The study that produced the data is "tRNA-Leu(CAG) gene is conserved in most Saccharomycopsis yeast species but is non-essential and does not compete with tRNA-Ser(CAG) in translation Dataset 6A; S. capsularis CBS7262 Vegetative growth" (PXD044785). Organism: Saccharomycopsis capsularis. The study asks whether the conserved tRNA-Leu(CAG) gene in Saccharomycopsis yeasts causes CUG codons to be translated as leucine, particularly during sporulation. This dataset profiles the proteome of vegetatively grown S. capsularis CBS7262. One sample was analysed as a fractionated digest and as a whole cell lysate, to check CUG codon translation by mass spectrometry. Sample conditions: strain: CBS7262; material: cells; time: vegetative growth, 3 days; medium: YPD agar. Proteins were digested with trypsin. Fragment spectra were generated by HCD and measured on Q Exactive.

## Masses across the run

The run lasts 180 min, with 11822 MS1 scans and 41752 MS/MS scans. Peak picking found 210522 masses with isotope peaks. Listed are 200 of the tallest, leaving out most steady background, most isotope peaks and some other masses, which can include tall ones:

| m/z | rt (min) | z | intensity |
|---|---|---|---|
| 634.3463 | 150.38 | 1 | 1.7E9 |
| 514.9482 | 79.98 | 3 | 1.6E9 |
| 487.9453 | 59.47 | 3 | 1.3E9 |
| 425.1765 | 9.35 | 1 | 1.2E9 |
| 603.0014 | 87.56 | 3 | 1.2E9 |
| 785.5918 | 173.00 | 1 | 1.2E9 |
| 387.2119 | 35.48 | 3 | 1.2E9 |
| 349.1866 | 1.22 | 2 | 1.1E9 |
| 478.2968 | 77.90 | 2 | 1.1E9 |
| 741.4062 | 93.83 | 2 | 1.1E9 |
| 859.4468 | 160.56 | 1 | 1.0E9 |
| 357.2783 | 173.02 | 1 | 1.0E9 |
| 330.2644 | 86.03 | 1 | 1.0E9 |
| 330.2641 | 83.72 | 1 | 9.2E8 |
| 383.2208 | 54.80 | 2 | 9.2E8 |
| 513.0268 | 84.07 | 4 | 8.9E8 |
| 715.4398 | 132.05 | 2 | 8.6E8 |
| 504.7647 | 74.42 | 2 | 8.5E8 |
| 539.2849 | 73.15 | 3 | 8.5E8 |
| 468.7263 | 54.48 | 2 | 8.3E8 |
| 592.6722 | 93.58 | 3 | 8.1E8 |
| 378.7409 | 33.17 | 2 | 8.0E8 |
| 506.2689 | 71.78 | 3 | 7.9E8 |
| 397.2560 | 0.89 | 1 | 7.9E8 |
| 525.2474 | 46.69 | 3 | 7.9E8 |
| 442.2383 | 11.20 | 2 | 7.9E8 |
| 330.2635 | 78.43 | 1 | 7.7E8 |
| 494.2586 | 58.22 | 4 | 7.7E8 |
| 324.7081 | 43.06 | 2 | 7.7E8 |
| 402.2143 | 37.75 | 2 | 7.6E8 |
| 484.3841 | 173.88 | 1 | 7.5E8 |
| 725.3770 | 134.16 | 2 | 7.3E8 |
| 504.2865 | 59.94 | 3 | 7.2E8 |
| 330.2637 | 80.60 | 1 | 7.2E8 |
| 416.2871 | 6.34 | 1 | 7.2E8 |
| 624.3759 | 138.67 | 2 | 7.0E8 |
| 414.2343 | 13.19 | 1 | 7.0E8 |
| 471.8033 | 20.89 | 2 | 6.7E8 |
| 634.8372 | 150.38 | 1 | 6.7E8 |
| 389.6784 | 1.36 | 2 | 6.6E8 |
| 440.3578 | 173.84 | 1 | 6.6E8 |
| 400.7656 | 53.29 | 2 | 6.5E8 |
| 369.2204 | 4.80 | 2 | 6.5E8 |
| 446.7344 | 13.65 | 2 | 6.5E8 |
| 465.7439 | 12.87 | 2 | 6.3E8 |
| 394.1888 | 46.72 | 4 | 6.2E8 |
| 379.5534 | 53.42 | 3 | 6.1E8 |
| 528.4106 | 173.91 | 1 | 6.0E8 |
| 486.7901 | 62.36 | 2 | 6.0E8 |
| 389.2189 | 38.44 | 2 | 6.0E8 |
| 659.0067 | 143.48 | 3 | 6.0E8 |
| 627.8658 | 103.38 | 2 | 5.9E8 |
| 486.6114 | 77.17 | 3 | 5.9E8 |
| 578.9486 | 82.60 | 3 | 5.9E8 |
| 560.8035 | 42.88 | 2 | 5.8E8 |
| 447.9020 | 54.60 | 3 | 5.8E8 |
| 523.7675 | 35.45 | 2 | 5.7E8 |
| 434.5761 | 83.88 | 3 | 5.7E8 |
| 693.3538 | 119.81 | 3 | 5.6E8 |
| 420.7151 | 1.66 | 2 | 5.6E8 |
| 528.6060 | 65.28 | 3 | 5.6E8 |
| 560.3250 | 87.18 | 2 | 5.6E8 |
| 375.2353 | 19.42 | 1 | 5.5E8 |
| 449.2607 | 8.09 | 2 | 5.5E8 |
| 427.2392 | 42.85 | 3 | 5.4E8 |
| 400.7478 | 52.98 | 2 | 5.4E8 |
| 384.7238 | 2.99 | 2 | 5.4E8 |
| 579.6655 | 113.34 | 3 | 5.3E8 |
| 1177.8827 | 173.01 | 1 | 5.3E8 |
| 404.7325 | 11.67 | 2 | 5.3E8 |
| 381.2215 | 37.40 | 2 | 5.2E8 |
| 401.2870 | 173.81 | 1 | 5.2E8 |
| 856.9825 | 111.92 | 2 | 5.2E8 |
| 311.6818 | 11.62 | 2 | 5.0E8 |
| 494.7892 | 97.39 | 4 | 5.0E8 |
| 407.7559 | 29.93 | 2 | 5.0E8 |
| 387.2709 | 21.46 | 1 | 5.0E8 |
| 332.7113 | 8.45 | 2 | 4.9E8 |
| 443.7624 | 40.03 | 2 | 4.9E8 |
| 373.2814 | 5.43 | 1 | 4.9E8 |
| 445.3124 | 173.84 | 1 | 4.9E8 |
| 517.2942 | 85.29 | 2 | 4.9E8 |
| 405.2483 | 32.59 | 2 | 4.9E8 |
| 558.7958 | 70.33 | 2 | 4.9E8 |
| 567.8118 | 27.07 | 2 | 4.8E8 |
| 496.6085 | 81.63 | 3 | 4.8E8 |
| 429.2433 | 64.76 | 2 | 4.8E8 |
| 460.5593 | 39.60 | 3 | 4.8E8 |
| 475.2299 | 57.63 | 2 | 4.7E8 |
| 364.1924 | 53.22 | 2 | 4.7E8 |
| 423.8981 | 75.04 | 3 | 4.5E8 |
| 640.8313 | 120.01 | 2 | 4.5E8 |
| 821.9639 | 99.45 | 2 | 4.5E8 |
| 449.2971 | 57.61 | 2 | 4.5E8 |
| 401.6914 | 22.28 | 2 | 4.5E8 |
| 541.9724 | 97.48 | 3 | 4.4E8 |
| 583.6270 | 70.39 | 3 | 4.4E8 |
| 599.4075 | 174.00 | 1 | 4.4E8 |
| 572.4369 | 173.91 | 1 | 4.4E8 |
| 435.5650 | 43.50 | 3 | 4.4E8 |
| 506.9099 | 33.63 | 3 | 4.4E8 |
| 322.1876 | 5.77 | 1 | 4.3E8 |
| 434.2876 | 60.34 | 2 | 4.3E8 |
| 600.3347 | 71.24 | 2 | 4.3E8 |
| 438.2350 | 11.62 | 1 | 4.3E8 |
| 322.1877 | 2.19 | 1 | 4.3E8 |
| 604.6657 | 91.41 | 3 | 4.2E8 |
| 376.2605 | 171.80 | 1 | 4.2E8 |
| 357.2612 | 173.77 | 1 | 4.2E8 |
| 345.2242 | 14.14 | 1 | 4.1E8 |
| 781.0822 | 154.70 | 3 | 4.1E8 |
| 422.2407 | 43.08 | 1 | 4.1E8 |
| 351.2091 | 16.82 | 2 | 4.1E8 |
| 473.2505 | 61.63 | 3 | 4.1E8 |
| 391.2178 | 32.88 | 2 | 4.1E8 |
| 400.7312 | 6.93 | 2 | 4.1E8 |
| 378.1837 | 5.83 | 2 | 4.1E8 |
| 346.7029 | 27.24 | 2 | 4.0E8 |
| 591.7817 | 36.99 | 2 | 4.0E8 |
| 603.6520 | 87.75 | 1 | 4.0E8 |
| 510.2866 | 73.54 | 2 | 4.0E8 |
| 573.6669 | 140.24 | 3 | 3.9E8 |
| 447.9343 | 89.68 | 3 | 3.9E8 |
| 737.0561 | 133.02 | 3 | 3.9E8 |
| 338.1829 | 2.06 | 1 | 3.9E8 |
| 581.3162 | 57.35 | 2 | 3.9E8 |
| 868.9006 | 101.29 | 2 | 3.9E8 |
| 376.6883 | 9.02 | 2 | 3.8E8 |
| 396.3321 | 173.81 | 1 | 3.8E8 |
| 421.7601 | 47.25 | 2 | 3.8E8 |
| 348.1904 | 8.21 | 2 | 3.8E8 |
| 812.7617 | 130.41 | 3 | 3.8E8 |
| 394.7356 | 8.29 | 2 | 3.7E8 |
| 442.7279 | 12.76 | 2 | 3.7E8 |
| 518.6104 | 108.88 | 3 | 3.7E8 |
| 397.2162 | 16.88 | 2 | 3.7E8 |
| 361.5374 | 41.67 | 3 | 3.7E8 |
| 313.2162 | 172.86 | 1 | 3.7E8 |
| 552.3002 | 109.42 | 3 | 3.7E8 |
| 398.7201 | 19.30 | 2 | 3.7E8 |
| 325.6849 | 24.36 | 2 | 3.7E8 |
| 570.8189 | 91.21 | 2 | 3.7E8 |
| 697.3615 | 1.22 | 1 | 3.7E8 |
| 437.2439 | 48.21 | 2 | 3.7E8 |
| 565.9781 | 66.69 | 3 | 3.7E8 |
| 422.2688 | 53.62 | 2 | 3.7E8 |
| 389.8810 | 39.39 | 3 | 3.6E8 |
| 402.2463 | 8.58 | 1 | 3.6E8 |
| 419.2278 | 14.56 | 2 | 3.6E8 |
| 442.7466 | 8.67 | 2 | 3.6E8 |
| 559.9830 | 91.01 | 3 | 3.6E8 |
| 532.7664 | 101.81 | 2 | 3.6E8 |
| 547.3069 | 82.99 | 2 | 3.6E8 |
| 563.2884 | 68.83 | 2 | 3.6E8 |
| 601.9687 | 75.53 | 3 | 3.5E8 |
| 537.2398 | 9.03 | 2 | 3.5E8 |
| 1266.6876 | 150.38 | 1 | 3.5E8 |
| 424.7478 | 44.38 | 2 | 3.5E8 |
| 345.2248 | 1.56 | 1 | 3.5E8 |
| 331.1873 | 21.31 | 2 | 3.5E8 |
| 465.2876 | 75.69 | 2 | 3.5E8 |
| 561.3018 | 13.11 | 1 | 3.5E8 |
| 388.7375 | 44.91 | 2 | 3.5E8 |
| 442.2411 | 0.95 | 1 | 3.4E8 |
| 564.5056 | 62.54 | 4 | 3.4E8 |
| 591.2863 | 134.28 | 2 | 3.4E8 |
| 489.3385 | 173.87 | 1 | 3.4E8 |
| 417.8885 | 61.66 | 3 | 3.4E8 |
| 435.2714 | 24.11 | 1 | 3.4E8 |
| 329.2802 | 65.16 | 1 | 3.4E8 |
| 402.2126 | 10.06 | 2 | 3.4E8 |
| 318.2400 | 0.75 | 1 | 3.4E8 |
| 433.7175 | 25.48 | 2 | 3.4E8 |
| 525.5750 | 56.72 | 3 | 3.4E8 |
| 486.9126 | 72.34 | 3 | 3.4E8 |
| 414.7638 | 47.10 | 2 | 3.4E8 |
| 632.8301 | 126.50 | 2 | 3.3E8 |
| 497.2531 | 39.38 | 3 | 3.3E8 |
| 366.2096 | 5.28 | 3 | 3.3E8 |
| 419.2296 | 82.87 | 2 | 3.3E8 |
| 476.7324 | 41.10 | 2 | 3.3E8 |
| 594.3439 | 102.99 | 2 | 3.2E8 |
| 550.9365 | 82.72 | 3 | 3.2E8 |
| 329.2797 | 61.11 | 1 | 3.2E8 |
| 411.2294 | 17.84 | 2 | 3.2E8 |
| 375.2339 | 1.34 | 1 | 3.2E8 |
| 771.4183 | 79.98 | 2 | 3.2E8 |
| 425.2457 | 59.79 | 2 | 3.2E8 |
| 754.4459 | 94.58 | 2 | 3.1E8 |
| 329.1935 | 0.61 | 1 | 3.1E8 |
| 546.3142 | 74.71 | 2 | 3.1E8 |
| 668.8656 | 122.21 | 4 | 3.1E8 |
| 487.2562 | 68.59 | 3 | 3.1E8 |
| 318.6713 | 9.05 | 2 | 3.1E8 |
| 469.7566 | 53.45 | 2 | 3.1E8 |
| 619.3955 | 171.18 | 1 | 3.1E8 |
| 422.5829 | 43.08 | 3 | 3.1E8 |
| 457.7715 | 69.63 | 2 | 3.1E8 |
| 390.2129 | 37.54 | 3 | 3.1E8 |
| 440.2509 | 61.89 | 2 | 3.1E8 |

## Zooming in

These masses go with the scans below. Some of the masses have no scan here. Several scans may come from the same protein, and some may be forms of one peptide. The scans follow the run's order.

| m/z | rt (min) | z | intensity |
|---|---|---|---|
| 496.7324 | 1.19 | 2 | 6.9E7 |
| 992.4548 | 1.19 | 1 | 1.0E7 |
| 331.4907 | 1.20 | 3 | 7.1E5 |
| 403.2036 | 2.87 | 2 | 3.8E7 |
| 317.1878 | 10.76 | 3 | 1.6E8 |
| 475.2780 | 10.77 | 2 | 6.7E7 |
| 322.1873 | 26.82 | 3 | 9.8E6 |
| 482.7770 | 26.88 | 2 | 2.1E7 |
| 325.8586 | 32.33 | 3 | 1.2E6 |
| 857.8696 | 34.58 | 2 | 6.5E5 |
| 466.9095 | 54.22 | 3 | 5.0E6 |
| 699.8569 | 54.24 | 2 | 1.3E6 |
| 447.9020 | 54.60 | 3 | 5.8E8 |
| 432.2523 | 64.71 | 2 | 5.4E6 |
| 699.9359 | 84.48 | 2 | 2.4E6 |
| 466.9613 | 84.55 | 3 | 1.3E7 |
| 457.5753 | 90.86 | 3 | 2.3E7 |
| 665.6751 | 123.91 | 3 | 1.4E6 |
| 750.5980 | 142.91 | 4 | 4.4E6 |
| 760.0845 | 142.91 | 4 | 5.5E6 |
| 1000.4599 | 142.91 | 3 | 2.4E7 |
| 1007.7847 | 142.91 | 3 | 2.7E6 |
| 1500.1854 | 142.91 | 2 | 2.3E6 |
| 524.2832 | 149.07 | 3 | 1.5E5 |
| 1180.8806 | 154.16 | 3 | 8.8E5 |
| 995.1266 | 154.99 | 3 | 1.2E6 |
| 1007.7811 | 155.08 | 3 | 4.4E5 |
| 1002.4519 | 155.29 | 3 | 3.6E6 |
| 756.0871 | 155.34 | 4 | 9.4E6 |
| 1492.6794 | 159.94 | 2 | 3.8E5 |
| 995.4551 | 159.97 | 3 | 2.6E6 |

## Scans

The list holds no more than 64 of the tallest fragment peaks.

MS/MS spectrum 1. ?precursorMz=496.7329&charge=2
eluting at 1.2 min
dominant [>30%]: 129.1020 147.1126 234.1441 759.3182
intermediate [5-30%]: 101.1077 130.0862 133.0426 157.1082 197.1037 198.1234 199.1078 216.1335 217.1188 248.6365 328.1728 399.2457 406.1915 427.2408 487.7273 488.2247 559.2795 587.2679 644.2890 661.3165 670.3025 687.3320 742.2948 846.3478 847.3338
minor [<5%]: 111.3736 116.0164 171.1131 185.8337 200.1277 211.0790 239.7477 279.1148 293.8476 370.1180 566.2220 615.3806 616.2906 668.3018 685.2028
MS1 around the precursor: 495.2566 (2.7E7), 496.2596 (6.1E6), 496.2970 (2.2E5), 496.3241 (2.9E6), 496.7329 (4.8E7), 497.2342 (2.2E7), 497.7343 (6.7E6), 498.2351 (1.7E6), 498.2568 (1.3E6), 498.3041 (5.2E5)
Sequence: RGNVC[+57.0215]GDSK (secure, 99%)
Fragment annotation: imm K (101.11), y1-18 (129.10), y1-17 (130.09), imm C(cam) (133.04), y1 (147.11), b2-17 (197.10), y2-18 (216.13), y2-17 (217.12), y2 (234.14), b3 (328.17), a4 (399.25), y4 (406.19), b4 (427.24), prec-18(2+) (487.73), prec-17(2+) (488.22), a5 (559.28), y5 (566.22), b5 (587.27), b6 (644.29), b7-17 (742.29), b7 (759.32), b8 (846.35)

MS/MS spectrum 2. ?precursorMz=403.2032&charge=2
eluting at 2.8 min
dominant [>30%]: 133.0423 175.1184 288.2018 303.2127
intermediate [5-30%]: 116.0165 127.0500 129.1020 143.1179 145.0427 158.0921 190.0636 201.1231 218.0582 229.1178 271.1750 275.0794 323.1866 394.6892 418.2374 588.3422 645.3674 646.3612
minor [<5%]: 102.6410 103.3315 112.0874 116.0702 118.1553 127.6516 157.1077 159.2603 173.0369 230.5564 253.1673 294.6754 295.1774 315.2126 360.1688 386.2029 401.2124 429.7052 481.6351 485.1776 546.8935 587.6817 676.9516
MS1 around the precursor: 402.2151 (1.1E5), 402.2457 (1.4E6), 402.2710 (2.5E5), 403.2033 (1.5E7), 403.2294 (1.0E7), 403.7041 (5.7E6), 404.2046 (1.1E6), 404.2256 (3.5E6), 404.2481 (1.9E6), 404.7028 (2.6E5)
Sequence: C[+57.0215]GGIDKR (secure, 99%)
Fragment annotation: imm R-17 (112.09), a1 (133.04), y1-18 (157.11), y1-17 (158.09), y1 (175.12), a2 (190.06), int. ID-28 (201.12), b2 (218.06), int. ID (229.12), b3 (275.08), y5(2+) (294.68), y2 (303.21), y6(2+) (323.19), prec-17(2+) (394.69), y3-17 (401.21), y3 (418.24), b5-18 (485.18), y5 (588.34), y6 (645.37)

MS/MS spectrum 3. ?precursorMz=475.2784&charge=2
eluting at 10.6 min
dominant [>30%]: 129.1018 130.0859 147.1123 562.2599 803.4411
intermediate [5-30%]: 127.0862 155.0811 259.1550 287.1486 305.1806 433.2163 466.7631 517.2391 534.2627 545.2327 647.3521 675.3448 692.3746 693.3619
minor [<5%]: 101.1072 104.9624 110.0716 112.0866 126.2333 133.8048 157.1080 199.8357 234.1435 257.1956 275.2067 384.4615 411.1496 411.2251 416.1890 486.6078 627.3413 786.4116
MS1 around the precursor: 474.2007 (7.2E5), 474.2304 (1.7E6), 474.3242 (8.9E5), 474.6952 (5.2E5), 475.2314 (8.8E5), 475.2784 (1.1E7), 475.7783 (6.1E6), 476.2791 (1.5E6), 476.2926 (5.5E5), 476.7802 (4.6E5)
Sequence: RFEEIKK (probable, 95%)
Fragment annotation: imm K (101.11), imm R-17 (112.09), y1-18 (129.10), y1-17 (130.09), y1 (147.11), y2-18 (257.20), y2 (275.21), b2-17 (287.15), b3-17 (416.19), b3 (433.22), prec-17(2+) (466.76), a4 (534.26), b4-17 (545.23), b4 (562.26), a5 (647.35), b5 (675.34), b6-17 (786.41), b6 (803.44)

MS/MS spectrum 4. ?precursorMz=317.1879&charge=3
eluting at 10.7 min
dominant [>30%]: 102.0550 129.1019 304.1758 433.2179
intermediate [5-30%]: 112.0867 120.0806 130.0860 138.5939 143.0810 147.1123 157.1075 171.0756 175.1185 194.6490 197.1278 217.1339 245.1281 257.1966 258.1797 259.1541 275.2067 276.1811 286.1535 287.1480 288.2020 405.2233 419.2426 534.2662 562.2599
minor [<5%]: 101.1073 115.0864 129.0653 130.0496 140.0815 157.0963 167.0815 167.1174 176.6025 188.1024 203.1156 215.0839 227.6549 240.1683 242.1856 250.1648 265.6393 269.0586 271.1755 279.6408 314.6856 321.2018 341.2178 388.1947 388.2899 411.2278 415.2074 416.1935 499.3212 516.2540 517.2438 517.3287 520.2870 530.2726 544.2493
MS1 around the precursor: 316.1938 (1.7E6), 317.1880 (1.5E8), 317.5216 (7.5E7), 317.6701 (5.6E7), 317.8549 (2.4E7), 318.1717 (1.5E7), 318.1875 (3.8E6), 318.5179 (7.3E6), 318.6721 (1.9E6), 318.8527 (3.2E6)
Same neutral mass as scan 3, in a different charge state and at about the same time. The peaks in common include that scan's b3, b4, y1 and y2.
Sequence: RFEEIKK (secure, 99%)
Fragment annotation: imm K (101.11), imm E (102.06), imm R-17 (112.09), imm F (120.08), y1-18 (129.10), y1-17 (130.09), y1 (147.11), y3(2+) (194.65), int. IK (242.19), y4-18(2+) (250.16), y2-18 (257.20), y2-17 (258.18), y2 (275.21), a2 (276.18), b2-17 (287.15), b2 (304.18), y5-18(2+) (314.69), y3 (388.29), a3 (405.22), b3-18 (415.21), b3-17 (416.19), b3 (433.22), y4-18 (499.32), y4 (517.33), a4 (534.27), b4-18 (544.25), b4 (562.26)

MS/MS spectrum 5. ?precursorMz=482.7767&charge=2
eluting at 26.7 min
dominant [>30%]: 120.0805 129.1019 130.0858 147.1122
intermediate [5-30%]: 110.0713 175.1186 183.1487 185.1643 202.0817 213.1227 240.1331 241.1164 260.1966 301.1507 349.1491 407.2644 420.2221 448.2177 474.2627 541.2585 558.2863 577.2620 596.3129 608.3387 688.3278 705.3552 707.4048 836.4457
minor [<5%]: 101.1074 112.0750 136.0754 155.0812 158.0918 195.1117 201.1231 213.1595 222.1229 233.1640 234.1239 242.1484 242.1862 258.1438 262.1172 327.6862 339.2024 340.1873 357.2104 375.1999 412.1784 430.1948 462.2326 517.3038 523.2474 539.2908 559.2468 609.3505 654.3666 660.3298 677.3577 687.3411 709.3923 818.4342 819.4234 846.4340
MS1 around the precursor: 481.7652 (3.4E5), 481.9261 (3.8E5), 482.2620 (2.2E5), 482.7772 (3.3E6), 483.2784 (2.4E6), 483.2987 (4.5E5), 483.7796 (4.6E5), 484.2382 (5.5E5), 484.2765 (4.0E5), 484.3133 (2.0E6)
Sequence: KEVSNFIK (secure, 99%)
Fragment annotation: a1 (101.11), imm F (120.08), y1-18 (129.10), y1-17 (130.09), y1 (147.11), int. SN (202.08), int. NF-28 (234.12), b2-18 (240.13), b2-17 (241.12), y2-18 (242.19), b2 (258.14), y2 (260.20), int. NF (262.12), int. VSN (301.15), b3-18 (339.20), b3-17 (340.19), int. SNF (349.15), b3 (357.21), int. NFI (375.20), y3 (407.26), int. EVSN (430.19), int. VSNF (448.22), int. SNFI (462.23), prec-17(2+) (474.26), b5-17 (541.26), b5 (558.29), y5 (608.34), a6 (677.36), b6-18 (687.34), b6-17 (688.33), b6 (705.36), y6 (707.40), b7 (818.43), y7-17 (819.42), y7 (836.45)

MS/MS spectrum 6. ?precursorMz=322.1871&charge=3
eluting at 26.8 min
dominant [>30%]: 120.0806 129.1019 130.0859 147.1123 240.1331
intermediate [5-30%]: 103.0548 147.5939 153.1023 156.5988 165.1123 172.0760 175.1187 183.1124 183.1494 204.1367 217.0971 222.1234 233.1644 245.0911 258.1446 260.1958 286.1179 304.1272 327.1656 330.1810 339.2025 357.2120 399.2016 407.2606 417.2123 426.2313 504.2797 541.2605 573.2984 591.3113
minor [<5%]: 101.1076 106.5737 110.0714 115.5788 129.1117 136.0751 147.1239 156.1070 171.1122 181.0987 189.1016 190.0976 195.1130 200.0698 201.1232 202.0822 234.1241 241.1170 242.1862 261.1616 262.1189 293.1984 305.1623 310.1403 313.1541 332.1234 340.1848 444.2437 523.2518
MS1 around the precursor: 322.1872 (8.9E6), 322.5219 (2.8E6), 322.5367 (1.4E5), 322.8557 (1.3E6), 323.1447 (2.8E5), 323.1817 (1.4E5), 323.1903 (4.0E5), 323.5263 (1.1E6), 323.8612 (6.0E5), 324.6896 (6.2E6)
Same neutral mass as scan 5, in a different charge state and at about the same time. Shared peaks include scan 5's b2, b3, y1, y2 and y3.
Sequence: KEVSNFIK (secure, 99%)
Fragment annotation: a1 (101.11), imm F (120.08), y1-18 (129.10), y1-17 (130.09), y1 (147.11), int. SN (202.08), y3(2+) (204.14), int. NF-28 (234.12), b2-18 (240.13), b2-17 (241.12), y2-18 (242.19), b2 (258.14), y2 (260.20), int. NF (262.12), b3-18 (339.20), b3-17 (340.18), b3 (357.21), y3 (407.26), b4-18 (426.23), b4 (444.24), y4-17 (504.28), b5-17 (541.26), y5-17 (591.31)

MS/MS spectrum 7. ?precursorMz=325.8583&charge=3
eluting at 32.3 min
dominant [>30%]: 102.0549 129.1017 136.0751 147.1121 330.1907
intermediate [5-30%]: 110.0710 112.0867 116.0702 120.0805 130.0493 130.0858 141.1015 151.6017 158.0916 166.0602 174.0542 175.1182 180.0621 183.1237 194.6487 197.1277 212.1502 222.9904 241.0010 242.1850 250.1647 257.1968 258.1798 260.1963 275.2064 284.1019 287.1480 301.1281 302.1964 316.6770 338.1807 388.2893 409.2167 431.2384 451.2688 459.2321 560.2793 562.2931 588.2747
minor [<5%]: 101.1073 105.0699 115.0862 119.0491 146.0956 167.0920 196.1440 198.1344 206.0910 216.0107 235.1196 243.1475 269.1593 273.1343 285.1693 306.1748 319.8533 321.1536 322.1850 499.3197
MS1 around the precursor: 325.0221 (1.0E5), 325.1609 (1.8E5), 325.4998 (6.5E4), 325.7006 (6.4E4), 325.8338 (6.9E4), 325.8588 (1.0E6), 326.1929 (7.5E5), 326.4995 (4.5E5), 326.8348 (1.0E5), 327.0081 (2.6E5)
Relative to scan 3, this peptide measures about 26.01 Da heavier. Shared peaks include that scan's y1 and y2. Shifted by that mass: scan 3's b3 to 459.23, b4 to 588.27.
Sequence: [+26.0157]-RFEEIKK (favoured, 80%)
Fragment annotation: imm K (101.11), imm E (102.05), imm R-17 (112.09), imm F (120.08), y1-18 (129.10), y1-17 (130.09), y1 (147.11), b1 (183.12), y3(2+) (194.65), y4-18(2+) (250.16), y2-18 (257.20), y2-17 (258.18), y2 (275.21), a2 (302.20), prec-18(3+) (319.85), b2 (330.19), y3 (388.29), a3 (431.24), b3 (459.23), y4-18 (499.32), a4 (560.28), b4 (588.27)

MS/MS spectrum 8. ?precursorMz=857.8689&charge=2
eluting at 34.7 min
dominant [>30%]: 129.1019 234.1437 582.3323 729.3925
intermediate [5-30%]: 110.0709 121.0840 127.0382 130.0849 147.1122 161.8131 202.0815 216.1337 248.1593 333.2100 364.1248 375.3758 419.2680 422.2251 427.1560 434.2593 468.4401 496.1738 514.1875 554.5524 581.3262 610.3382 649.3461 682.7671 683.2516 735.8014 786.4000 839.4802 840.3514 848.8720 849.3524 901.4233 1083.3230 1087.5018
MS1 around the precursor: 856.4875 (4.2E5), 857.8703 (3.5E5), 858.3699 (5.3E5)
Sequence: no confident match

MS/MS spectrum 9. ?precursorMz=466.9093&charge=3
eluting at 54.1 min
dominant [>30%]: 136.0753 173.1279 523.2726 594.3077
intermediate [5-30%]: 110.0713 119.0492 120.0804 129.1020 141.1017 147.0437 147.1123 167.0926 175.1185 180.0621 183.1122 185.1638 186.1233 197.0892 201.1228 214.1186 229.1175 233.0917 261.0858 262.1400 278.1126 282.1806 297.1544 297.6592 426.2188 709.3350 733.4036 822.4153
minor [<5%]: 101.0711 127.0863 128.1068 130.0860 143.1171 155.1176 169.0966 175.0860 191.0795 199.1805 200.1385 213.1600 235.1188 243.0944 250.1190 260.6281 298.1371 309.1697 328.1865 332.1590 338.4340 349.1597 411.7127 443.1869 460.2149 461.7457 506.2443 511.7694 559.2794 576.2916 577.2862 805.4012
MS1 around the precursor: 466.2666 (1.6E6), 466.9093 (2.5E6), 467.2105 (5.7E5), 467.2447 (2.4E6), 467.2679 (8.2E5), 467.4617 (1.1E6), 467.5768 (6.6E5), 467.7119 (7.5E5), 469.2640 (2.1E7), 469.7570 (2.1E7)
Sequence: YNVTVIDAPGH[+57.0215]R (favoured, 75%)
Fragment annotation: imm H (110.07), imm Y (136.08), int. AP-28 (141.10), int. AP (169.10), int. VT-28 (173.13), y1 (175.12), int. VT-18 (183.11), int. VI-28 (185.16), int. NV-28 (186.12), int. VT (201.12), int. VI (213.16), int. NV (214.12), int. ID (229.12), a2 (250.12), b2-17 (261.09), y4(2+) (262.14), b2 (278.11), y5(2+) (297.66), int. VID (328.19), int. PGH[+57.0215] (349.16), y7(2+) (411.71), y3 (426.22), b4-18 (460.21), y4-17 (506.24), y9(2+) (511.77), y4 (523.27), b5-18 (559.28), y5-17 (577.29), y5 (594.31), y6 (709.34), b7 (805.40), y7 (822.42)

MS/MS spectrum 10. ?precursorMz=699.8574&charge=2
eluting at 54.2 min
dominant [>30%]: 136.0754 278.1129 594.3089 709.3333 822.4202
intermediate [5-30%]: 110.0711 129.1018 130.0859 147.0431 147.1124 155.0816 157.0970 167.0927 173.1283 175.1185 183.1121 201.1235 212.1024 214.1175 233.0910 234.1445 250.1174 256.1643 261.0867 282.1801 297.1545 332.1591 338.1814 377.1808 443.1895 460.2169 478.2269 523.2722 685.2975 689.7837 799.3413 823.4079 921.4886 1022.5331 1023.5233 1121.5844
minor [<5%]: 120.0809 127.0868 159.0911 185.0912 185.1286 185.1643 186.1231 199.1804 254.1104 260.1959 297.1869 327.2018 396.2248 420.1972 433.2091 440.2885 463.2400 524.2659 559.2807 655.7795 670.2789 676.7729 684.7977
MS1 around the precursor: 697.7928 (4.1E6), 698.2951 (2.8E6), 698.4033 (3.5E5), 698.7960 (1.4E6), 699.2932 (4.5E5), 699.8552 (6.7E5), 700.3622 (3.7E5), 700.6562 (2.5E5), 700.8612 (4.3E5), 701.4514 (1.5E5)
Sequence: YNVTVIDAPGH[+57.0215]R (favoured, 70%)
Fragment annotation: imm H (110.07), int. PG-28 (127.09), imm Y (136.08), int. PG (155.08), int. VT-28 (173.13), y1 (175.12), int. VT-18 (183.11), int. NV-28 (186.12), int. VT (201.12), int. NV (214.12), a2 (250.12), b2-17 (261.09), b2 (278.11), b3 (377.18), int. APGH[+57.0215] (420.20), b4-18 (460.22), b4 (478.23), y4 (523.27), b5-18 (559.28), y5 (594.31), y6 (709.33), y7 (822.42), y8 (921.49), y9 (1022.53)

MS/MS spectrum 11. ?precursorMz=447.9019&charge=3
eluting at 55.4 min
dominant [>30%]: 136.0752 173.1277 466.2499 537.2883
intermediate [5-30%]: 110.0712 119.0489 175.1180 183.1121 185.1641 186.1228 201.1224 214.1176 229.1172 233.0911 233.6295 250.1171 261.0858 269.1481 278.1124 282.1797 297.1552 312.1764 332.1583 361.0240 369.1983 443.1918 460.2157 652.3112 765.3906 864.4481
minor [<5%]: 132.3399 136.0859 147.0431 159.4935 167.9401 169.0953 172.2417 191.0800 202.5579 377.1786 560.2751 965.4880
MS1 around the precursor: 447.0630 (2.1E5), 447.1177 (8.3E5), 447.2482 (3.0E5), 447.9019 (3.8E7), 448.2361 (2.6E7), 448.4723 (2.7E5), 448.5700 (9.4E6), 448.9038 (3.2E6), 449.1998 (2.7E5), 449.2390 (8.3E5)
Sequence: YNVTVIDAPGHR (secure, 99%)
Fragment annotation: imm H (110.07), imm Y (136.08), int. AP (169.10), int. VT-28 (173.13), y1 (175.12), int. VT-18 (183.11), int. NV-28 (186.12), int. VT (201.12), int. NV (214.12), int. ID (229.12), y4(2+) (233.63), a2 (250.12), b2-17 (261.09), y5(2+) (269.15), b2 (278.11), y2 (312.18), y3 (369.20), b3 (377.18), b4-18 (460.22), y4 (466.25), y5 (537.29), b5-17 (560.28), y6 (652.31), y7 (765.39)

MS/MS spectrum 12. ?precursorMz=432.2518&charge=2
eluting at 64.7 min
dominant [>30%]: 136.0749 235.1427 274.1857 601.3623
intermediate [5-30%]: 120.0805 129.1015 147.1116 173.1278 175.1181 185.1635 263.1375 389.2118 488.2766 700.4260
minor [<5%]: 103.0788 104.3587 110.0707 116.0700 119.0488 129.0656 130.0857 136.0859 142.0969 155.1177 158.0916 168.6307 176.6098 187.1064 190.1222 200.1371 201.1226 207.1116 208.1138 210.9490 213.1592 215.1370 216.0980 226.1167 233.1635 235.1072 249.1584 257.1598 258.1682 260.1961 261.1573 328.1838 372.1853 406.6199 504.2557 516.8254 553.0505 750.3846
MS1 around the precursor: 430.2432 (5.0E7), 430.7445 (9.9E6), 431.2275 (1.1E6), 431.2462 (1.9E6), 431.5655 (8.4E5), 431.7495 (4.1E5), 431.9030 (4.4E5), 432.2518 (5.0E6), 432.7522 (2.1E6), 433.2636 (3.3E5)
Sequence: YVLVDVR (secure, 99%)
Fragment annotation: imm Y (136.07), y1-17 (158.09), y1 (175.12), int. VL-28 (185.16), int. VL (213.16), a2 (235.14), y2-17 (257.16), b2 (263.14), y2 (274.19), int. LVD (328.18), y3-17 (372.19), y3 (389.21), y4 (488.28), y5 (601.36), y6 (700.43)

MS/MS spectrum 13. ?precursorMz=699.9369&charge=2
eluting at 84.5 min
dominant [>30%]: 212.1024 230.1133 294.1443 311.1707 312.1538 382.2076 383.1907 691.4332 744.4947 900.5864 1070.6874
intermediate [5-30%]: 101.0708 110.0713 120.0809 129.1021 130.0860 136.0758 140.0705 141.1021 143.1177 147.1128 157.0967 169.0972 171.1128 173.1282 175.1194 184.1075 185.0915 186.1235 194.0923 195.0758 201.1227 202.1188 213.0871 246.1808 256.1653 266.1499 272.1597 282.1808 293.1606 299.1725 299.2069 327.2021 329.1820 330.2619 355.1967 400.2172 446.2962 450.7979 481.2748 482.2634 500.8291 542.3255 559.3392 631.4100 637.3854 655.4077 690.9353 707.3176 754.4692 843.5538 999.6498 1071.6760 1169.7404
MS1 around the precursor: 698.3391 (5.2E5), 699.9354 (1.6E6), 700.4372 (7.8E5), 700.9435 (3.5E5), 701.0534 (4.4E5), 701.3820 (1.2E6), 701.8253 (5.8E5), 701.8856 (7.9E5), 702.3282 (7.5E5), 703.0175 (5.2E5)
Sequence: QTVAVGVIK[+57.0215]SIVK (probable, 90%)
Fragment annotation: a1 (101.07), y1-18 (129.10), y1-17 (130.09), int. VA-28 (143.12), y1 (147.11), int. VG (157.10), int. VA (171.11), int. TV-28 (173.13), int. TV (201.12), a2 (202.12), b2-18 (212.10), b2-17 (213.09), b2 (230.11), y2 (246.18), int. VGV (256.17), int. TVA (272.16), int. IK[+57.0215] (299.21), b3-18 (311.17), b3-17 (312.15), int. VAVG (327.20), b3 (329.18), b4-18 (382.21), b4-17 (383.19), b4 (400.22), y4 (446.30), y8(2+) (450.80), b5-18 (481.27), b5-17 (482.26), y5 (631.41), prec-18(2+) (690.94), prec-17(2+) (691.43), y6 (744.49), y7 (843.55), y8 (900.59), y9 (999.65), y10 (1070.69), y11 (1169.74)

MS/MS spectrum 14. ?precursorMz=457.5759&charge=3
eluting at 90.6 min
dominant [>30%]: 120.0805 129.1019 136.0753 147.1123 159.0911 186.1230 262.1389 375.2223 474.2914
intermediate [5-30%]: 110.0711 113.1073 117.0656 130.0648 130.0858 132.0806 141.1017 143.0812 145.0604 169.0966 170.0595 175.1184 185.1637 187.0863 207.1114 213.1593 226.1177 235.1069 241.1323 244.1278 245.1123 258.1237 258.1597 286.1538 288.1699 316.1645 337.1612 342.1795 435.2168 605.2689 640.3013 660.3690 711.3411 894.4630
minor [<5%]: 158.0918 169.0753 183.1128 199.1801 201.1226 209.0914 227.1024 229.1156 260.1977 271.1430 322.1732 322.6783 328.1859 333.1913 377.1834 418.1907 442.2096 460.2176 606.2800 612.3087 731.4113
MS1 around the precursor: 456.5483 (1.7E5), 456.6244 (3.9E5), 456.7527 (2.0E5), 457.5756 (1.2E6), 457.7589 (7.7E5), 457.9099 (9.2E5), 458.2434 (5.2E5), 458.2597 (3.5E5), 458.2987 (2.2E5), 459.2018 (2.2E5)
Sequence: GSFK[+57.0215]YAWVLDK (favoured, 75%)
Fragment annotation: a2 (117.07), imm F (120.08), y1-18 (129.10), y1-17 (130.09), imm Y (136.08), b2 (145.06), y1 (147.11), imm W (159.09), int. VL-28 (185.16), int. LD-28 (201.12), int. SF-28 (207.11), int. VL (213.16), int. LD (229.12), int. SF (235.11), y2-18 (244.13), y2-17 (245.11), int. AW (258.12), int. WV-28 (258.16), y2 (262.14), int. WV (286.15), y5-17(2+) (322.17), int. VLD (328.19), int. FK[+57.0215] (333.19), y3 (375.22), b4-17 (460.22), y4 (474.29), a5 (612.31), b5 (640.30), y5 (660.37), b6 (711.34), y6 (731.41), y7 (894.46)

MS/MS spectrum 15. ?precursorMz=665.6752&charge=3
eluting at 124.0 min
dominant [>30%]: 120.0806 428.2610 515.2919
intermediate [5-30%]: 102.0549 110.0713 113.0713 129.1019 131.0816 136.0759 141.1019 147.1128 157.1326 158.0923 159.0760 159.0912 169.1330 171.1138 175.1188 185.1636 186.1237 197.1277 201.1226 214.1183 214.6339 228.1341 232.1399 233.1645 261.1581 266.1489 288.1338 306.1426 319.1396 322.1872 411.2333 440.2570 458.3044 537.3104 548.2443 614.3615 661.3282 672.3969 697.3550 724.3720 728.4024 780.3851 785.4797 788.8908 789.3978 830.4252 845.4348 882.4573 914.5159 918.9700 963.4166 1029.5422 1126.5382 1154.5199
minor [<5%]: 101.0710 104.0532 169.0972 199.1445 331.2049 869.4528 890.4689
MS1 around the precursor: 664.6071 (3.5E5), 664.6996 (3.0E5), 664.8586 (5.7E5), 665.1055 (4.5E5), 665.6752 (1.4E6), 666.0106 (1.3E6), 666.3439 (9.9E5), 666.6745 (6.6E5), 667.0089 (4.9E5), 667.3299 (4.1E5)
Sequence: GTFIEFRN[+0.9840]GMINVSPVGR (probable, 95%)
Fragment annotation: imm E (102.05), imm M (104.05), imm F (120.08), a2 (131.08), y1-17 (158.09), b2 (159.08), int. PV-28 (169.13), y1 (175.12), int. NV-28 (186.12), int. PV (197.13), int. NV (214.12), y4(2+) (214.63), int. IN (228.13), y2 (232.14), int. FI-28 (233.16), int. FI (261.16), b3-18 (288.13), b3 (306.14), y3 (331.20), y4-17 (411.23), y4 (428.26), y5 (515.29), int. EFRN[+0.9840] (548.24), y6 (614.36), y13(2+) (724.37), y7 (728.40), y14-17(2+) (780.39), y14(2+) (788.89), y14(2+) iso1 (789.40), y15(2+) (845.43), y16(2+) (918.97), y10 (1029.54), a10 (1126.54), b10 (1154.52)

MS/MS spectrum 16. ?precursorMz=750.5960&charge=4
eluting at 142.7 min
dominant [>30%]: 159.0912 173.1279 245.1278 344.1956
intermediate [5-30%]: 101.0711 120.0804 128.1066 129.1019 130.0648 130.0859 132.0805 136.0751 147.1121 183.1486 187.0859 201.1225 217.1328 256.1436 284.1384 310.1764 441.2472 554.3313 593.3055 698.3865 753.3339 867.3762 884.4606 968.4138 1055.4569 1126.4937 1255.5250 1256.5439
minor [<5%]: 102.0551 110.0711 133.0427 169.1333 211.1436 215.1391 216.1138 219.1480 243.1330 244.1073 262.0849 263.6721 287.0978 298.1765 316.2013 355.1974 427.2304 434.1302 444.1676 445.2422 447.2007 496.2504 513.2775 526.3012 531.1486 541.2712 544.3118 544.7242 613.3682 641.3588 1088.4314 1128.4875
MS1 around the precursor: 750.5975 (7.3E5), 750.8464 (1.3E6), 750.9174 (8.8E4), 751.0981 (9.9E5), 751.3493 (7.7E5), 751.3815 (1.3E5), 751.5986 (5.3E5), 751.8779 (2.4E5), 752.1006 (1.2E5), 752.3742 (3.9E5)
Sequence: TVPFVPISGWNGDNM[+15.9949]IEASTNC[+57.0215]PWYK (secure, 98%)
Fragment annotation: imm E (102.06), imm F (120.08), y1-18 (129.10), y1-17 (130.09), imm C(cam) (133.04), imm Y (136.08), y1 (147.11), imm W (159.09), a2 (173.13), int. PI-28 (183.15), b2 (201.12), int. PI (211.14), int. IE-28 (215.14), int. GW-28 (216.11), int. PF-28 (217.13), int. IE (243.13), int. GW (244.11), int. PF (245.13), int. PW-28 (256.14), int. NM[+15.9949] (262.08), int. PW (284.14), int. NGD (287.10), b3 (298.18), y2 (310.18), int. VPF (344.20), int. PISG (355.20), b4-18 (427.23), int. GDNM[+15.9949] (434.13), int. PFVP (441.25), int. C[+57.0215]PW (444.17), b4 (445.24), int. PWY (447.20), y3 (496.25), b5-18 (526.30), int. PISGW (541.27), b5 (544.31), int. PFVPI (554.33), y4 (593.31), a6 (613.37), b6 (641.36), y5 (753.33), y6 (867.38), y7 (968.41), y8 (1055.46), y9 (1126.49), y10 (1255.53)

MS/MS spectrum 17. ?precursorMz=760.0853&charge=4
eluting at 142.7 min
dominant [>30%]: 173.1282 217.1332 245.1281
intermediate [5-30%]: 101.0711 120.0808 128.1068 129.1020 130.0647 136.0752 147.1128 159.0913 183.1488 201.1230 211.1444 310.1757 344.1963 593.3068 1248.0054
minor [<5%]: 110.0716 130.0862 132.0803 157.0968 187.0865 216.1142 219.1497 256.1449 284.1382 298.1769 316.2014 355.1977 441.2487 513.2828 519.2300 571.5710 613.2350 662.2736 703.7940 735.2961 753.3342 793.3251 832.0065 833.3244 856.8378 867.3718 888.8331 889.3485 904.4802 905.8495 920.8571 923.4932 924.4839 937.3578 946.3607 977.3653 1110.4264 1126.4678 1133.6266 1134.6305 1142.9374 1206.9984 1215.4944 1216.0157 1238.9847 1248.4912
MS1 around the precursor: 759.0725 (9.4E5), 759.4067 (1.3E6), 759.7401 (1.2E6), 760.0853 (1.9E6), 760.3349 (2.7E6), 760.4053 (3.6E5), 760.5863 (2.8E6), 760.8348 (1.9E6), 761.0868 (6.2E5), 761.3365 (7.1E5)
Sequence: TVPFVPISGWNGDNM[+15.9949]IEASTNC[+57.0215]PWYK, carrying a calcium ion in place of two protons (+37.947 Da) at an undetermined site (outside chance, 35%)
Fragment annotation: imm F (120.08), y1-18 (129.10), y1-17 (130.09), imm Y (136.08), y1 (147.11), imm W (159.09), a2 (173.13), int. PI-28 (183.15), b2 (201.12), int. PI (211.14), int. PF-28 (217.13), int. PF (245.13), int. PW-28 (256.14), int. PW (284.14), b3 (298.18), y2 (310.18), int. VPF (344.20), int. PISG (355.20), int. PFVP (441.25), y8-18(2+) (519.23), y4 (593.31), y11(2+) (703.79), y5 (753.33), y6 (867.37), y16(2+) (977.37), y21-17(2+) (1238.98)

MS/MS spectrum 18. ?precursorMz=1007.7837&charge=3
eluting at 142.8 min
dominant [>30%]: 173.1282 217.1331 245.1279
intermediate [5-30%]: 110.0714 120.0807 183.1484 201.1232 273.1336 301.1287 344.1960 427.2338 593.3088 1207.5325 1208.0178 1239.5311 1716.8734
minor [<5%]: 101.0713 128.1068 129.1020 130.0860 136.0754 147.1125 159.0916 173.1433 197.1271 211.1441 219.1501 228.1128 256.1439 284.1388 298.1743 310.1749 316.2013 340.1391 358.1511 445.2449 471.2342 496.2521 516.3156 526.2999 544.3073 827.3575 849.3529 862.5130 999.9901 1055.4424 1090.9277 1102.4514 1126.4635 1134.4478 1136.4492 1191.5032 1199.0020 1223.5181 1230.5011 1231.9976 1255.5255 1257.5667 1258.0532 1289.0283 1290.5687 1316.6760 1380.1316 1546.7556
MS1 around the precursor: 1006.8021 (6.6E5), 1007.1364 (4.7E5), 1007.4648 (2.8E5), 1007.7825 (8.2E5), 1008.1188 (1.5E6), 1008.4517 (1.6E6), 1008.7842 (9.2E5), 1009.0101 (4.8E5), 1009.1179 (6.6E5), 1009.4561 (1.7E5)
Sequence: TVPFVPISGWNGDNMIEASTNC[+57.0215]PWYK and a potassium ion in place of a proton (+37.956 Da), position not fixed by the fragments (uncertain, 40%)
Fragment annotation: imm F (120.08), y1-18 (129.10), y1-17 (130.09), imm Y (136.08), y1 (147.11), imm W (159.09), a2 (173.13), b2 (201.12), b3 (298.17), y2 (310.17), int. VPF (344.20), int. GWN (358.15), b4-18 (427.23), b4 (445.24), y3 (496.25), a5 (516.32), b5-18 (526.30), b5 (544.31), y4 (593.31), y8 (1055.44), y18(2+) (1090.93), y19(2+) (1134.45), y21-18(2+) (1230.50), y21(2+) (1239.53), y10 (1255.53), y22(2+) (1289.03)

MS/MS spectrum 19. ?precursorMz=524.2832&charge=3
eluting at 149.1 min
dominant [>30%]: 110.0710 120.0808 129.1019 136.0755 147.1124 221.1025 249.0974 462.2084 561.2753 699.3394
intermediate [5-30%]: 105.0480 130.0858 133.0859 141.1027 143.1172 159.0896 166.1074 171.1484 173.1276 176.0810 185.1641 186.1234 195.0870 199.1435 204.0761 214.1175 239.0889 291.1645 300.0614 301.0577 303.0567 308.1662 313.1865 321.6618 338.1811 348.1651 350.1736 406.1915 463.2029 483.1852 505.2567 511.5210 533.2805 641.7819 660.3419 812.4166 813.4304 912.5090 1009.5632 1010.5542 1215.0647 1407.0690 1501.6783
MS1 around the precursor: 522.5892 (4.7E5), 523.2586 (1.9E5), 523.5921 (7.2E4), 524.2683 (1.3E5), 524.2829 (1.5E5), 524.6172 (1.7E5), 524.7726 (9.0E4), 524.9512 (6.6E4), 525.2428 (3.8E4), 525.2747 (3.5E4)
Sequence: [-17.0265]-QHVNVVVIGHVDSGK (secure, 99%)
Fragment annotation: imm H (110.07), y1-18 (129.10), y1-17 (130.09), y1 (147.11), int. VV-28 (171.15), y2-18 (186.12), y4-17(2+) (195.09), int. VV (199.14), int. VN (214.12), a2 (221.10), b2 (249.10), y3 (291.16), int. VNV (313.19), y6(2+) (321.66), b3 (348.17), y7(2+) (350.17), y4 (406.19), b4 (462.21), y5 (505.26), a5 (533.28), b5 (561.28), b6 (660.34), y7 (699.34), y8 (812.42), y10 (1010.55)

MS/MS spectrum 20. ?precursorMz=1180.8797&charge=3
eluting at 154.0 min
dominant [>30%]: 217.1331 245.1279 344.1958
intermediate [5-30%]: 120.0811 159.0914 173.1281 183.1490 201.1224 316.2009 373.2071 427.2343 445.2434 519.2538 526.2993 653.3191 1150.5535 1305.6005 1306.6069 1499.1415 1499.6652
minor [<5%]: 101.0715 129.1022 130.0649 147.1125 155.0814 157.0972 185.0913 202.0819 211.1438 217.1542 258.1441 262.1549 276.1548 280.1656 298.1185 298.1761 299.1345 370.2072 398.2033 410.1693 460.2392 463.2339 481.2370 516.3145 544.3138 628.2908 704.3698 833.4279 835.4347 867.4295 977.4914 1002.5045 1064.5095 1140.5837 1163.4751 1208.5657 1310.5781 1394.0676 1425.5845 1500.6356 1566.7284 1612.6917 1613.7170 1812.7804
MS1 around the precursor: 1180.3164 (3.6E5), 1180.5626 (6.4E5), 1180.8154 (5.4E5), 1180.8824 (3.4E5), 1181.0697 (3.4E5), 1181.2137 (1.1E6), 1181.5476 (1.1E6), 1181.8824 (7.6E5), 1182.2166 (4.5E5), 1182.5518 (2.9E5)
Sequence: TVPFVPISGWNGDNMIEASTNC[+57.0215]PWYK[+57.0215]GWEK (uncertain, 40%)
Fragment annotation: imm F (120.08), y1-18 (129.10), y1 (147.11), imm W (159.09), a2 (173.13), b2 (201.12), y2-18 (258.14), y2 (276.15), b3-18 (280.17), b3 (298.18), int. VPF (344.20), b4-18 (427.23), b4 (445.24), a5 (516.31), y4 (519.25), b5-18 (526.30), b5 (544.31), y5 (704.37), y6 (867.43), y8 (1150.55), y9 (1310.58), y25(2+) (1499.14), y12 (1612.69), y27-17(2+) (1613.72), y14 (1812.78)

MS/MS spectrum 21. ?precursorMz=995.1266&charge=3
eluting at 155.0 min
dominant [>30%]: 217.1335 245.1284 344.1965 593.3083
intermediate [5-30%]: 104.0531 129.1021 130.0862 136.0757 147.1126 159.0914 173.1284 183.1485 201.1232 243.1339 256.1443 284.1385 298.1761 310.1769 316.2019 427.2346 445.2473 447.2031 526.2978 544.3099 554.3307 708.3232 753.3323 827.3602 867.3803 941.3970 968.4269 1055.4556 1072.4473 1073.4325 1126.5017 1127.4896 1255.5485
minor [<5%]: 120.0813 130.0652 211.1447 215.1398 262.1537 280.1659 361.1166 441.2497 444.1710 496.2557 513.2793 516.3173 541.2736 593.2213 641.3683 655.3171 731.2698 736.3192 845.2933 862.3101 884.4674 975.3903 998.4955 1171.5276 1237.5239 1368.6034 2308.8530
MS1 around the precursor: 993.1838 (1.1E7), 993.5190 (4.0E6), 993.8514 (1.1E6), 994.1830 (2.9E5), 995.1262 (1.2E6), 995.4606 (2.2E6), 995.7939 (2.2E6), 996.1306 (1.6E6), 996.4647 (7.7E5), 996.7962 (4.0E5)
Relative to scan 16, the neutral mass is about 16.00 Da lighter. Recurring here: that scan's y3, y4, y5, y6, y7, y8, y9 and y10.
Sequence: TVPFVPISGWNGDNMIEASTNC[+57.0215]PWYK (secure, 99%)
Fragment annotation: imm M (104.05), imm F (120.08), y1-18 (129.10), y1-17 (130.09), imm Y (136.08), y1 (147.11), imm W (159.09), a2 (173.13), int. PI-28 (183.15), b2 (201.12), int. PI (211.14), int. IE-28 (215.14), int. PF-28 (217.13), int. IE (243.13), int. PF (245.13), int. PW-28 (256.14), b3-18 (280.17), int. PW (284.14), b3 (298.18), y2 (310.18), int. VPF (344.20), int. DNM (361.12), b4-18 (427.23), int. PFVP (441.25), int. C[+57.0215]PW (444.17), b4 (445.25), int. PWY (447.20), y3 (496.26), a5 (516.32), b5-18 (526.30), int. PISGW (541.27), b5 (544.31), int. PFVPI (554.33), y4 (593.31), b6 (641.37), int. PISGWN (655.32), y5-17 (736.32), y5 (753.33), y6 (867.38), y16-18(2+) (941.40), y7 (968.43), y8 (1055.46), y9 (1126.50), y10-18 (1237.52), y10 (1255.55), y11 (1368.60)

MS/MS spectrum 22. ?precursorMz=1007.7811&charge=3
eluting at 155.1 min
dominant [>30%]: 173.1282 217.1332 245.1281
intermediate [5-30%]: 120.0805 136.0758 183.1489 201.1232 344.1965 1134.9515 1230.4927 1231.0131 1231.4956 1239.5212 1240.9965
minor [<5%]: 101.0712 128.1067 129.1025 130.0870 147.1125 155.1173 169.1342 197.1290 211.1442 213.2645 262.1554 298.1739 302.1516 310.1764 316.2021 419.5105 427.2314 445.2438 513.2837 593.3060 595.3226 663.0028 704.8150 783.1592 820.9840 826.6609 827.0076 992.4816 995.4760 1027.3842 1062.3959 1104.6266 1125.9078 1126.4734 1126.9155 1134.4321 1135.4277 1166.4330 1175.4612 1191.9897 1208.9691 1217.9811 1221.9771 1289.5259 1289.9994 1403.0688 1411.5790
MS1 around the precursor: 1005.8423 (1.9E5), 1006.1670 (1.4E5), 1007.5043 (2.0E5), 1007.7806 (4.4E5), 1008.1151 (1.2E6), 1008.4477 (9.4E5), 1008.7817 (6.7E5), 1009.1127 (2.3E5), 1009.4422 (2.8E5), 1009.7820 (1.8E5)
Sequence: TVPFVPISGWNGDNMIEASTNC[+57.0215]PWYK + a calcium ion in place of two protons (+37.947 Da) (site open) (uncertain, 40%)
Fragment annotation: imm F (120.08), y1-18 (129.10), y1-17 (130.09), imm Y (136.08), y1 (147.11), a2 (173.13), b2 (201.12), b3 (298.17), y2 (310.18), int. VPF (344.20), b4-18 (427.23), b4 (445.24), y4 (593.31), y19(2+) (1134.43), y21-18(2+) (1230.49), y21-17(2+) (1231.01), y21(2+) (1239.52)

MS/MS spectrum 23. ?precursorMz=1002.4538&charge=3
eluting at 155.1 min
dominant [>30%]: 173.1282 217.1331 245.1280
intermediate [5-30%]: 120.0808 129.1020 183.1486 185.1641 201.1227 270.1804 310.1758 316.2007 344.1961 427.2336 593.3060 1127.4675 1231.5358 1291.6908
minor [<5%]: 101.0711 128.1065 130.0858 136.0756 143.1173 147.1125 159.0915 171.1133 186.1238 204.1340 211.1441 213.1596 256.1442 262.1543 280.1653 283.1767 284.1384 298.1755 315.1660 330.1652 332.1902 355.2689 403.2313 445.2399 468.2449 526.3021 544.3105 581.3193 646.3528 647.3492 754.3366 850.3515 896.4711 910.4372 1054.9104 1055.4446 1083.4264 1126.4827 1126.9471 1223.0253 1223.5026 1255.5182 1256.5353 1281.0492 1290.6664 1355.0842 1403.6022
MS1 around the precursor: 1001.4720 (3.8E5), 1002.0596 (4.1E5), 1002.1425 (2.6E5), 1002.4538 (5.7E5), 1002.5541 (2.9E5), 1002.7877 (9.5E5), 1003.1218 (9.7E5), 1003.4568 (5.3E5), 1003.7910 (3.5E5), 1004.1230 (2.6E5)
Sequence: TVPFVPISGWNGDNMIEASTNC[+57.0215]PWYK, carrying a sodium ion in place of a proton (+21.982 Da) at an undetermined site (uncertain, 40%)
Fragment annotation: imm F (120.08), y1-18 (129.10), y1-17 (130.09), imm Y (136.08), y1 (147.11), imm W (159.09), a2 (173.13), b2 (201.12), a3 (270.18), b3-18 (280.17), b3 (298.18), y2 (310.18), int. VPF (344.20), b4-18 (427.23), b4 (445.24), b5-18 (526.30), b5 (544.31), y4 (593.31), y6-17 (850.35), y8 (1055.44), y9 (1126.48), y21-17(2+) (1223.03), y21(2+) (1231.54), y10 (1255.52), y22(2+) (1281.05)

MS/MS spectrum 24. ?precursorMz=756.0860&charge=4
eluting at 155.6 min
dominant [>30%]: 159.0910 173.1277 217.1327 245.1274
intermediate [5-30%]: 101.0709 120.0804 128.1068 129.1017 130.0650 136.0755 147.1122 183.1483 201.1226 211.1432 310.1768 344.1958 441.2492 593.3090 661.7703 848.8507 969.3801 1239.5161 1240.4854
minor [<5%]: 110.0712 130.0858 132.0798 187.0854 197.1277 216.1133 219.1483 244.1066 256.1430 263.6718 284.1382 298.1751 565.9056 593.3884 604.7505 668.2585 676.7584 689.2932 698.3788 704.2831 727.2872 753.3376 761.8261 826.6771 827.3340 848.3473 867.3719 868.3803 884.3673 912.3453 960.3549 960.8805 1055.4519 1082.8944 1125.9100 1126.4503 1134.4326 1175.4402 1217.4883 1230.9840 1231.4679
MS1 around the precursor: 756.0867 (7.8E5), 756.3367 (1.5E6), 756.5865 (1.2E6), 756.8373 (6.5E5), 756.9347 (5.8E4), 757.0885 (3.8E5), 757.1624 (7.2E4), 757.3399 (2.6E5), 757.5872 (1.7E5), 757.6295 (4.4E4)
Sequence: TVPFVPISGWNGDNMIEASTNC[+57.0215]PWYK with a calcium ion in place of two protons (+37.947 Da); the site is not settled (uncertain, 40%)
Fragment annotation: imm F (120.08), y1-18 (129.10), y1-17 (130.09), imm Y (136.08), y1 (147.11), imm W (159.09), a2 (173.13), int. PI-28 (183.15), int. VP (197.13), b2 (201.12), int. PI (211.14), int. GW-28 (216.11), int. PF-28 (217.13), int. GW (244.11), int. PF (245.13), int. PW-28 (256.14), int. PW (284.14), b3 (298.18), y2 (310.18), int. VPF (344.20), int. PFVP (441.25), y4 (593.31), y5 (753.34), y6 (867.37), y6 iso1 (868.38), y15(2+) (912.35), y16-18(2+) (960.35), y16-17(2+) (960.88), y16(2+) (969.38), y8 (1055.45), y19-17(2+) (1125.91), y19(2+) (1134.43), y21-17(2+) (1230.98), y21(2+) (1239.52)

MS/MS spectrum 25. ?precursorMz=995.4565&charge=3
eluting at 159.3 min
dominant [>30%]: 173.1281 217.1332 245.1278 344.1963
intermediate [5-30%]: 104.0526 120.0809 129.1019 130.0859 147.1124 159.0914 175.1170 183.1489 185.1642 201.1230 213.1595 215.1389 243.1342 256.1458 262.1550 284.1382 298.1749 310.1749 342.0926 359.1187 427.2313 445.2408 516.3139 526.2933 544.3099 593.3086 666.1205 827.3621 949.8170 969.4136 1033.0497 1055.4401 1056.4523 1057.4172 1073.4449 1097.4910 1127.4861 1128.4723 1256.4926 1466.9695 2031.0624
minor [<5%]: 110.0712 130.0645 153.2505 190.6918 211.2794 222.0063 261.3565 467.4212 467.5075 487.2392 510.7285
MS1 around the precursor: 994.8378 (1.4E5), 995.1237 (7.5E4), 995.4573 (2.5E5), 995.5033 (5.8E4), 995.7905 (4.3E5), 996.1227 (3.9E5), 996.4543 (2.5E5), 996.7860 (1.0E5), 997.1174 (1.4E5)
Relative to scan 21, this peptide measures about 0.99 Da heavier. Recurring here: scan 21's b2, b3, b4, b5, y1, y2 and y4. Shifted by that mass: that scan's y7 to 969.41, y8 to 1056.45, y9 to 1127.49.
Sequence: TVPFVPISGWNGDNMIEASTN[+0.9840]C[+57.0215]PWYK (probable, 90%)
Fragment annotation: imm M (104.05), imm F (120.08), y1-18 (129.10), y1-17 (130.09), y1 (147.11), imm W (159.09), a2 (173.13), b2 (201.12), b3 (298.17), y2 (310.17), int. VPF (344.20), b4-18 (427.23), b4 (445.24), a5 (516.31), b5-18 (526.29), b5 (544.31), y4 (593.31), y7 (969.41), y8 (1056.45), y9 (1127.49)

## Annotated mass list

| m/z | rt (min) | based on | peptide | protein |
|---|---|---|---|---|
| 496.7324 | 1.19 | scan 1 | RGNVC[+57.0215]GDSK | Elongation factor 1-alpha (A0AAV5QFD5) |
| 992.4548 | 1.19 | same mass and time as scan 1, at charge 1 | RGNVC[+57.0215]GDSK | Elongation factor 1-alpha (A0AAV5QFD5) |
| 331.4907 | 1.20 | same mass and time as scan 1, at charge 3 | RGNVC[+57.0215]GDSK | Elongation factor 1-alpha (A0AAV5QFD5) |
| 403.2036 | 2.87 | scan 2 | C[+57.0215]GGIDKR | Elongation factor 1-alpha (A0AAV5QFD5) |
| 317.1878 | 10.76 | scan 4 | RFEEIKK | Elongation factor 1-alpha (A0AAV5QFD5) |
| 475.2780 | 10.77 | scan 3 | RFEEIKK | Elongation factor 1-alpha (A0AAV5QFD5) |
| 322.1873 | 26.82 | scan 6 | KEVSNFIK | Elongation factor 1-alpha (A0AAV5QFD5) |
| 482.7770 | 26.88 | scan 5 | KEVSNFIK | Elongation factor 1-alpha (A0AAV5QFD5) |
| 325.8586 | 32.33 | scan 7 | [+26.0157]-RFEEIKK (uncertain) | Elongation factor 1-alpha (A0AAV5QFD5), if the peptide is right |
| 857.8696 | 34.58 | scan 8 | unlabelled | - |
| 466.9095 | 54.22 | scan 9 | YNVTVIDAPGH[+57.0215]R (uncertain) | Elongation factor 1-alpha (A0AAV5QFD5), if the peptide is right |
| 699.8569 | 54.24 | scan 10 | YNVTVIDAPGH[+57.0215]R (uncertain) | Elongation factor 1-alpha (A0AAV5QFD5), if the peptide is right |
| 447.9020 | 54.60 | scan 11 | YNVTVIDAPGHR | Elongation factor 1-alpha (A0AAV5QFD5) |
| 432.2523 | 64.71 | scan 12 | YVLVDVR | Argininosuccinate synthase (A0AAV5QT51) |
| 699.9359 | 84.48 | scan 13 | QTVAVGVIK[+57.0215]SIVK | Elongation factor 1-alpha (A0AAV5QFD5) |
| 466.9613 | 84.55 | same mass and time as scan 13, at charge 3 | QTVAVGVIK[+57.0215]SIVK | Elongation factor 1-alpha (A0AAV5QFD5) |
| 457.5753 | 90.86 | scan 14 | GSFK[+57.0215]YAWVLDK (uncertain) | Elongation factor 1-alpha (A0AAV5QFD5), if the peptide is right |
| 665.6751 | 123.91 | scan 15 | GTFIEFRN[+0.9840]GMINVSPVGR | Phosphomannomutase (A0AAV5QFT5) |
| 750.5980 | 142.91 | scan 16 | TVPFVPISGWNGDNM[+15.9949]IEASTNC[+57.0215]PWYK | Elongation factor 1-alpha (A0AAV5QFD5) |
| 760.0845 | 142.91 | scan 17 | TVPFVPISGWNGDNM[+15.9949]IEASTNC[+57.0215]PWYK with a calcium ion in place of two protons (+37.947 Da) (unlocalised) (only a guess) | Elongation factor 1-alpha (A0AAV5QFD5), if the peptide is right |
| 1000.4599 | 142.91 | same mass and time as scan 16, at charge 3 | TVPFVPISGWNGDNM[+15.9949]IEASTNC[+57.0215]PWYK | Elongation factor 1-alpha (A0AAV5QFD5) |
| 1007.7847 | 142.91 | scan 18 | TVPFVPISGWNGDNMIEASTNC[+57.0215]PWYK plus a potassium ion in place of a proton (+37.956 Da), site not determined (only a guess) | Elongation factor 1-alpha (A0AAV5QFD5), if the peptide is right |
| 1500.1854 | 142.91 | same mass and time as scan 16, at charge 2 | TVPFVPISGWNGDNM[+15.9949]IEASTNC[+57.0215]PWYK | Elongation factor 1-alpha (A0AAV5QFD5) |
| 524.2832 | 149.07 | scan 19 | [-17.0265]-QHVNVVVIGHVDSGK | Elongation factor 1-alpha (A0AAV5QFD5) |
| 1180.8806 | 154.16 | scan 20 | TVPFVPISGWNGDNMIEASTNC[+57.0215]PWYK[+57.0215]GWEK (only a guess) | Elongation factor 1-alpha (A0AAV5QFD5), if the peptide is right |
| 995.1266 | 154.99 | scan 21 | TVPFVPISGWNGDNMIEASTNC[+57.0215]PWYK | Elongation factor 1-alpha (A0AAV5QFD5) |
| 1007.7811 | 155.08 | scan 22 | TVPFVPISGWNGDNMIEASTNC[+57.0215]PWYK with a calcium ion in place of two protons (+37.947 Da); the site is not settled (only a guess) | Elongation factor 1-alpha (A0AAV5QFD5), if the peptide is right |
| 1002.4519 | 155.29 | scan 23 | TVPFVPISGWNGDNMIEASTNC[+57.0215]PWYK plus a sodium ion in place of a proton (+21.982 Da), site not determined (only a guess) | Elongation factor 1-alpha (A0AAV5QFD5), if the peptide is right |
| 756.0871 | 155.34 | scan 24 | TVPFVPISGWNGDNMIEASTNC[+57.0215]PWYK with a calcium ion in place of two protons (+37.947 Da); the site is not settled (only a guess) | Elongation factor 1-alpha (A0AAV5QFD5), if the peptide is right |
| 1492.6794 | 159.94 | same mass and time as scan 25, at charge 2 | TVPFVPISGWNGDNMIEASTN[+0.9840]C[+57.0215]PWYK | Elongation factor 1-alpha (A0AAV5QFD5) |
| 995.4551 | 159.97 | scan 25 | TVPFVPISGWNGDNMIEASTN[+0.9840]C[+57.0215]PWYK | Elongation factor 1-alpha (A0AAV5QFD5) |

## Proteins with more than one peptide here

- Scans 1, 2, 3, 4, 5, 6, 11, 13, 16, 19, 21 and 25: 8 peptides of Elongation factor 1-alpha (DASC09_009800, A0AAV5QFD5, Saccharomycopsis crataegensis). These scans cover residues 6-20, 31-37, 85-96, 164-177, 185-210, 320-328 and 429-441 of its 459 residues. Scans 7, 9, 10, 14, 17, 18, 20, 22, 23 and 24 may belong here too.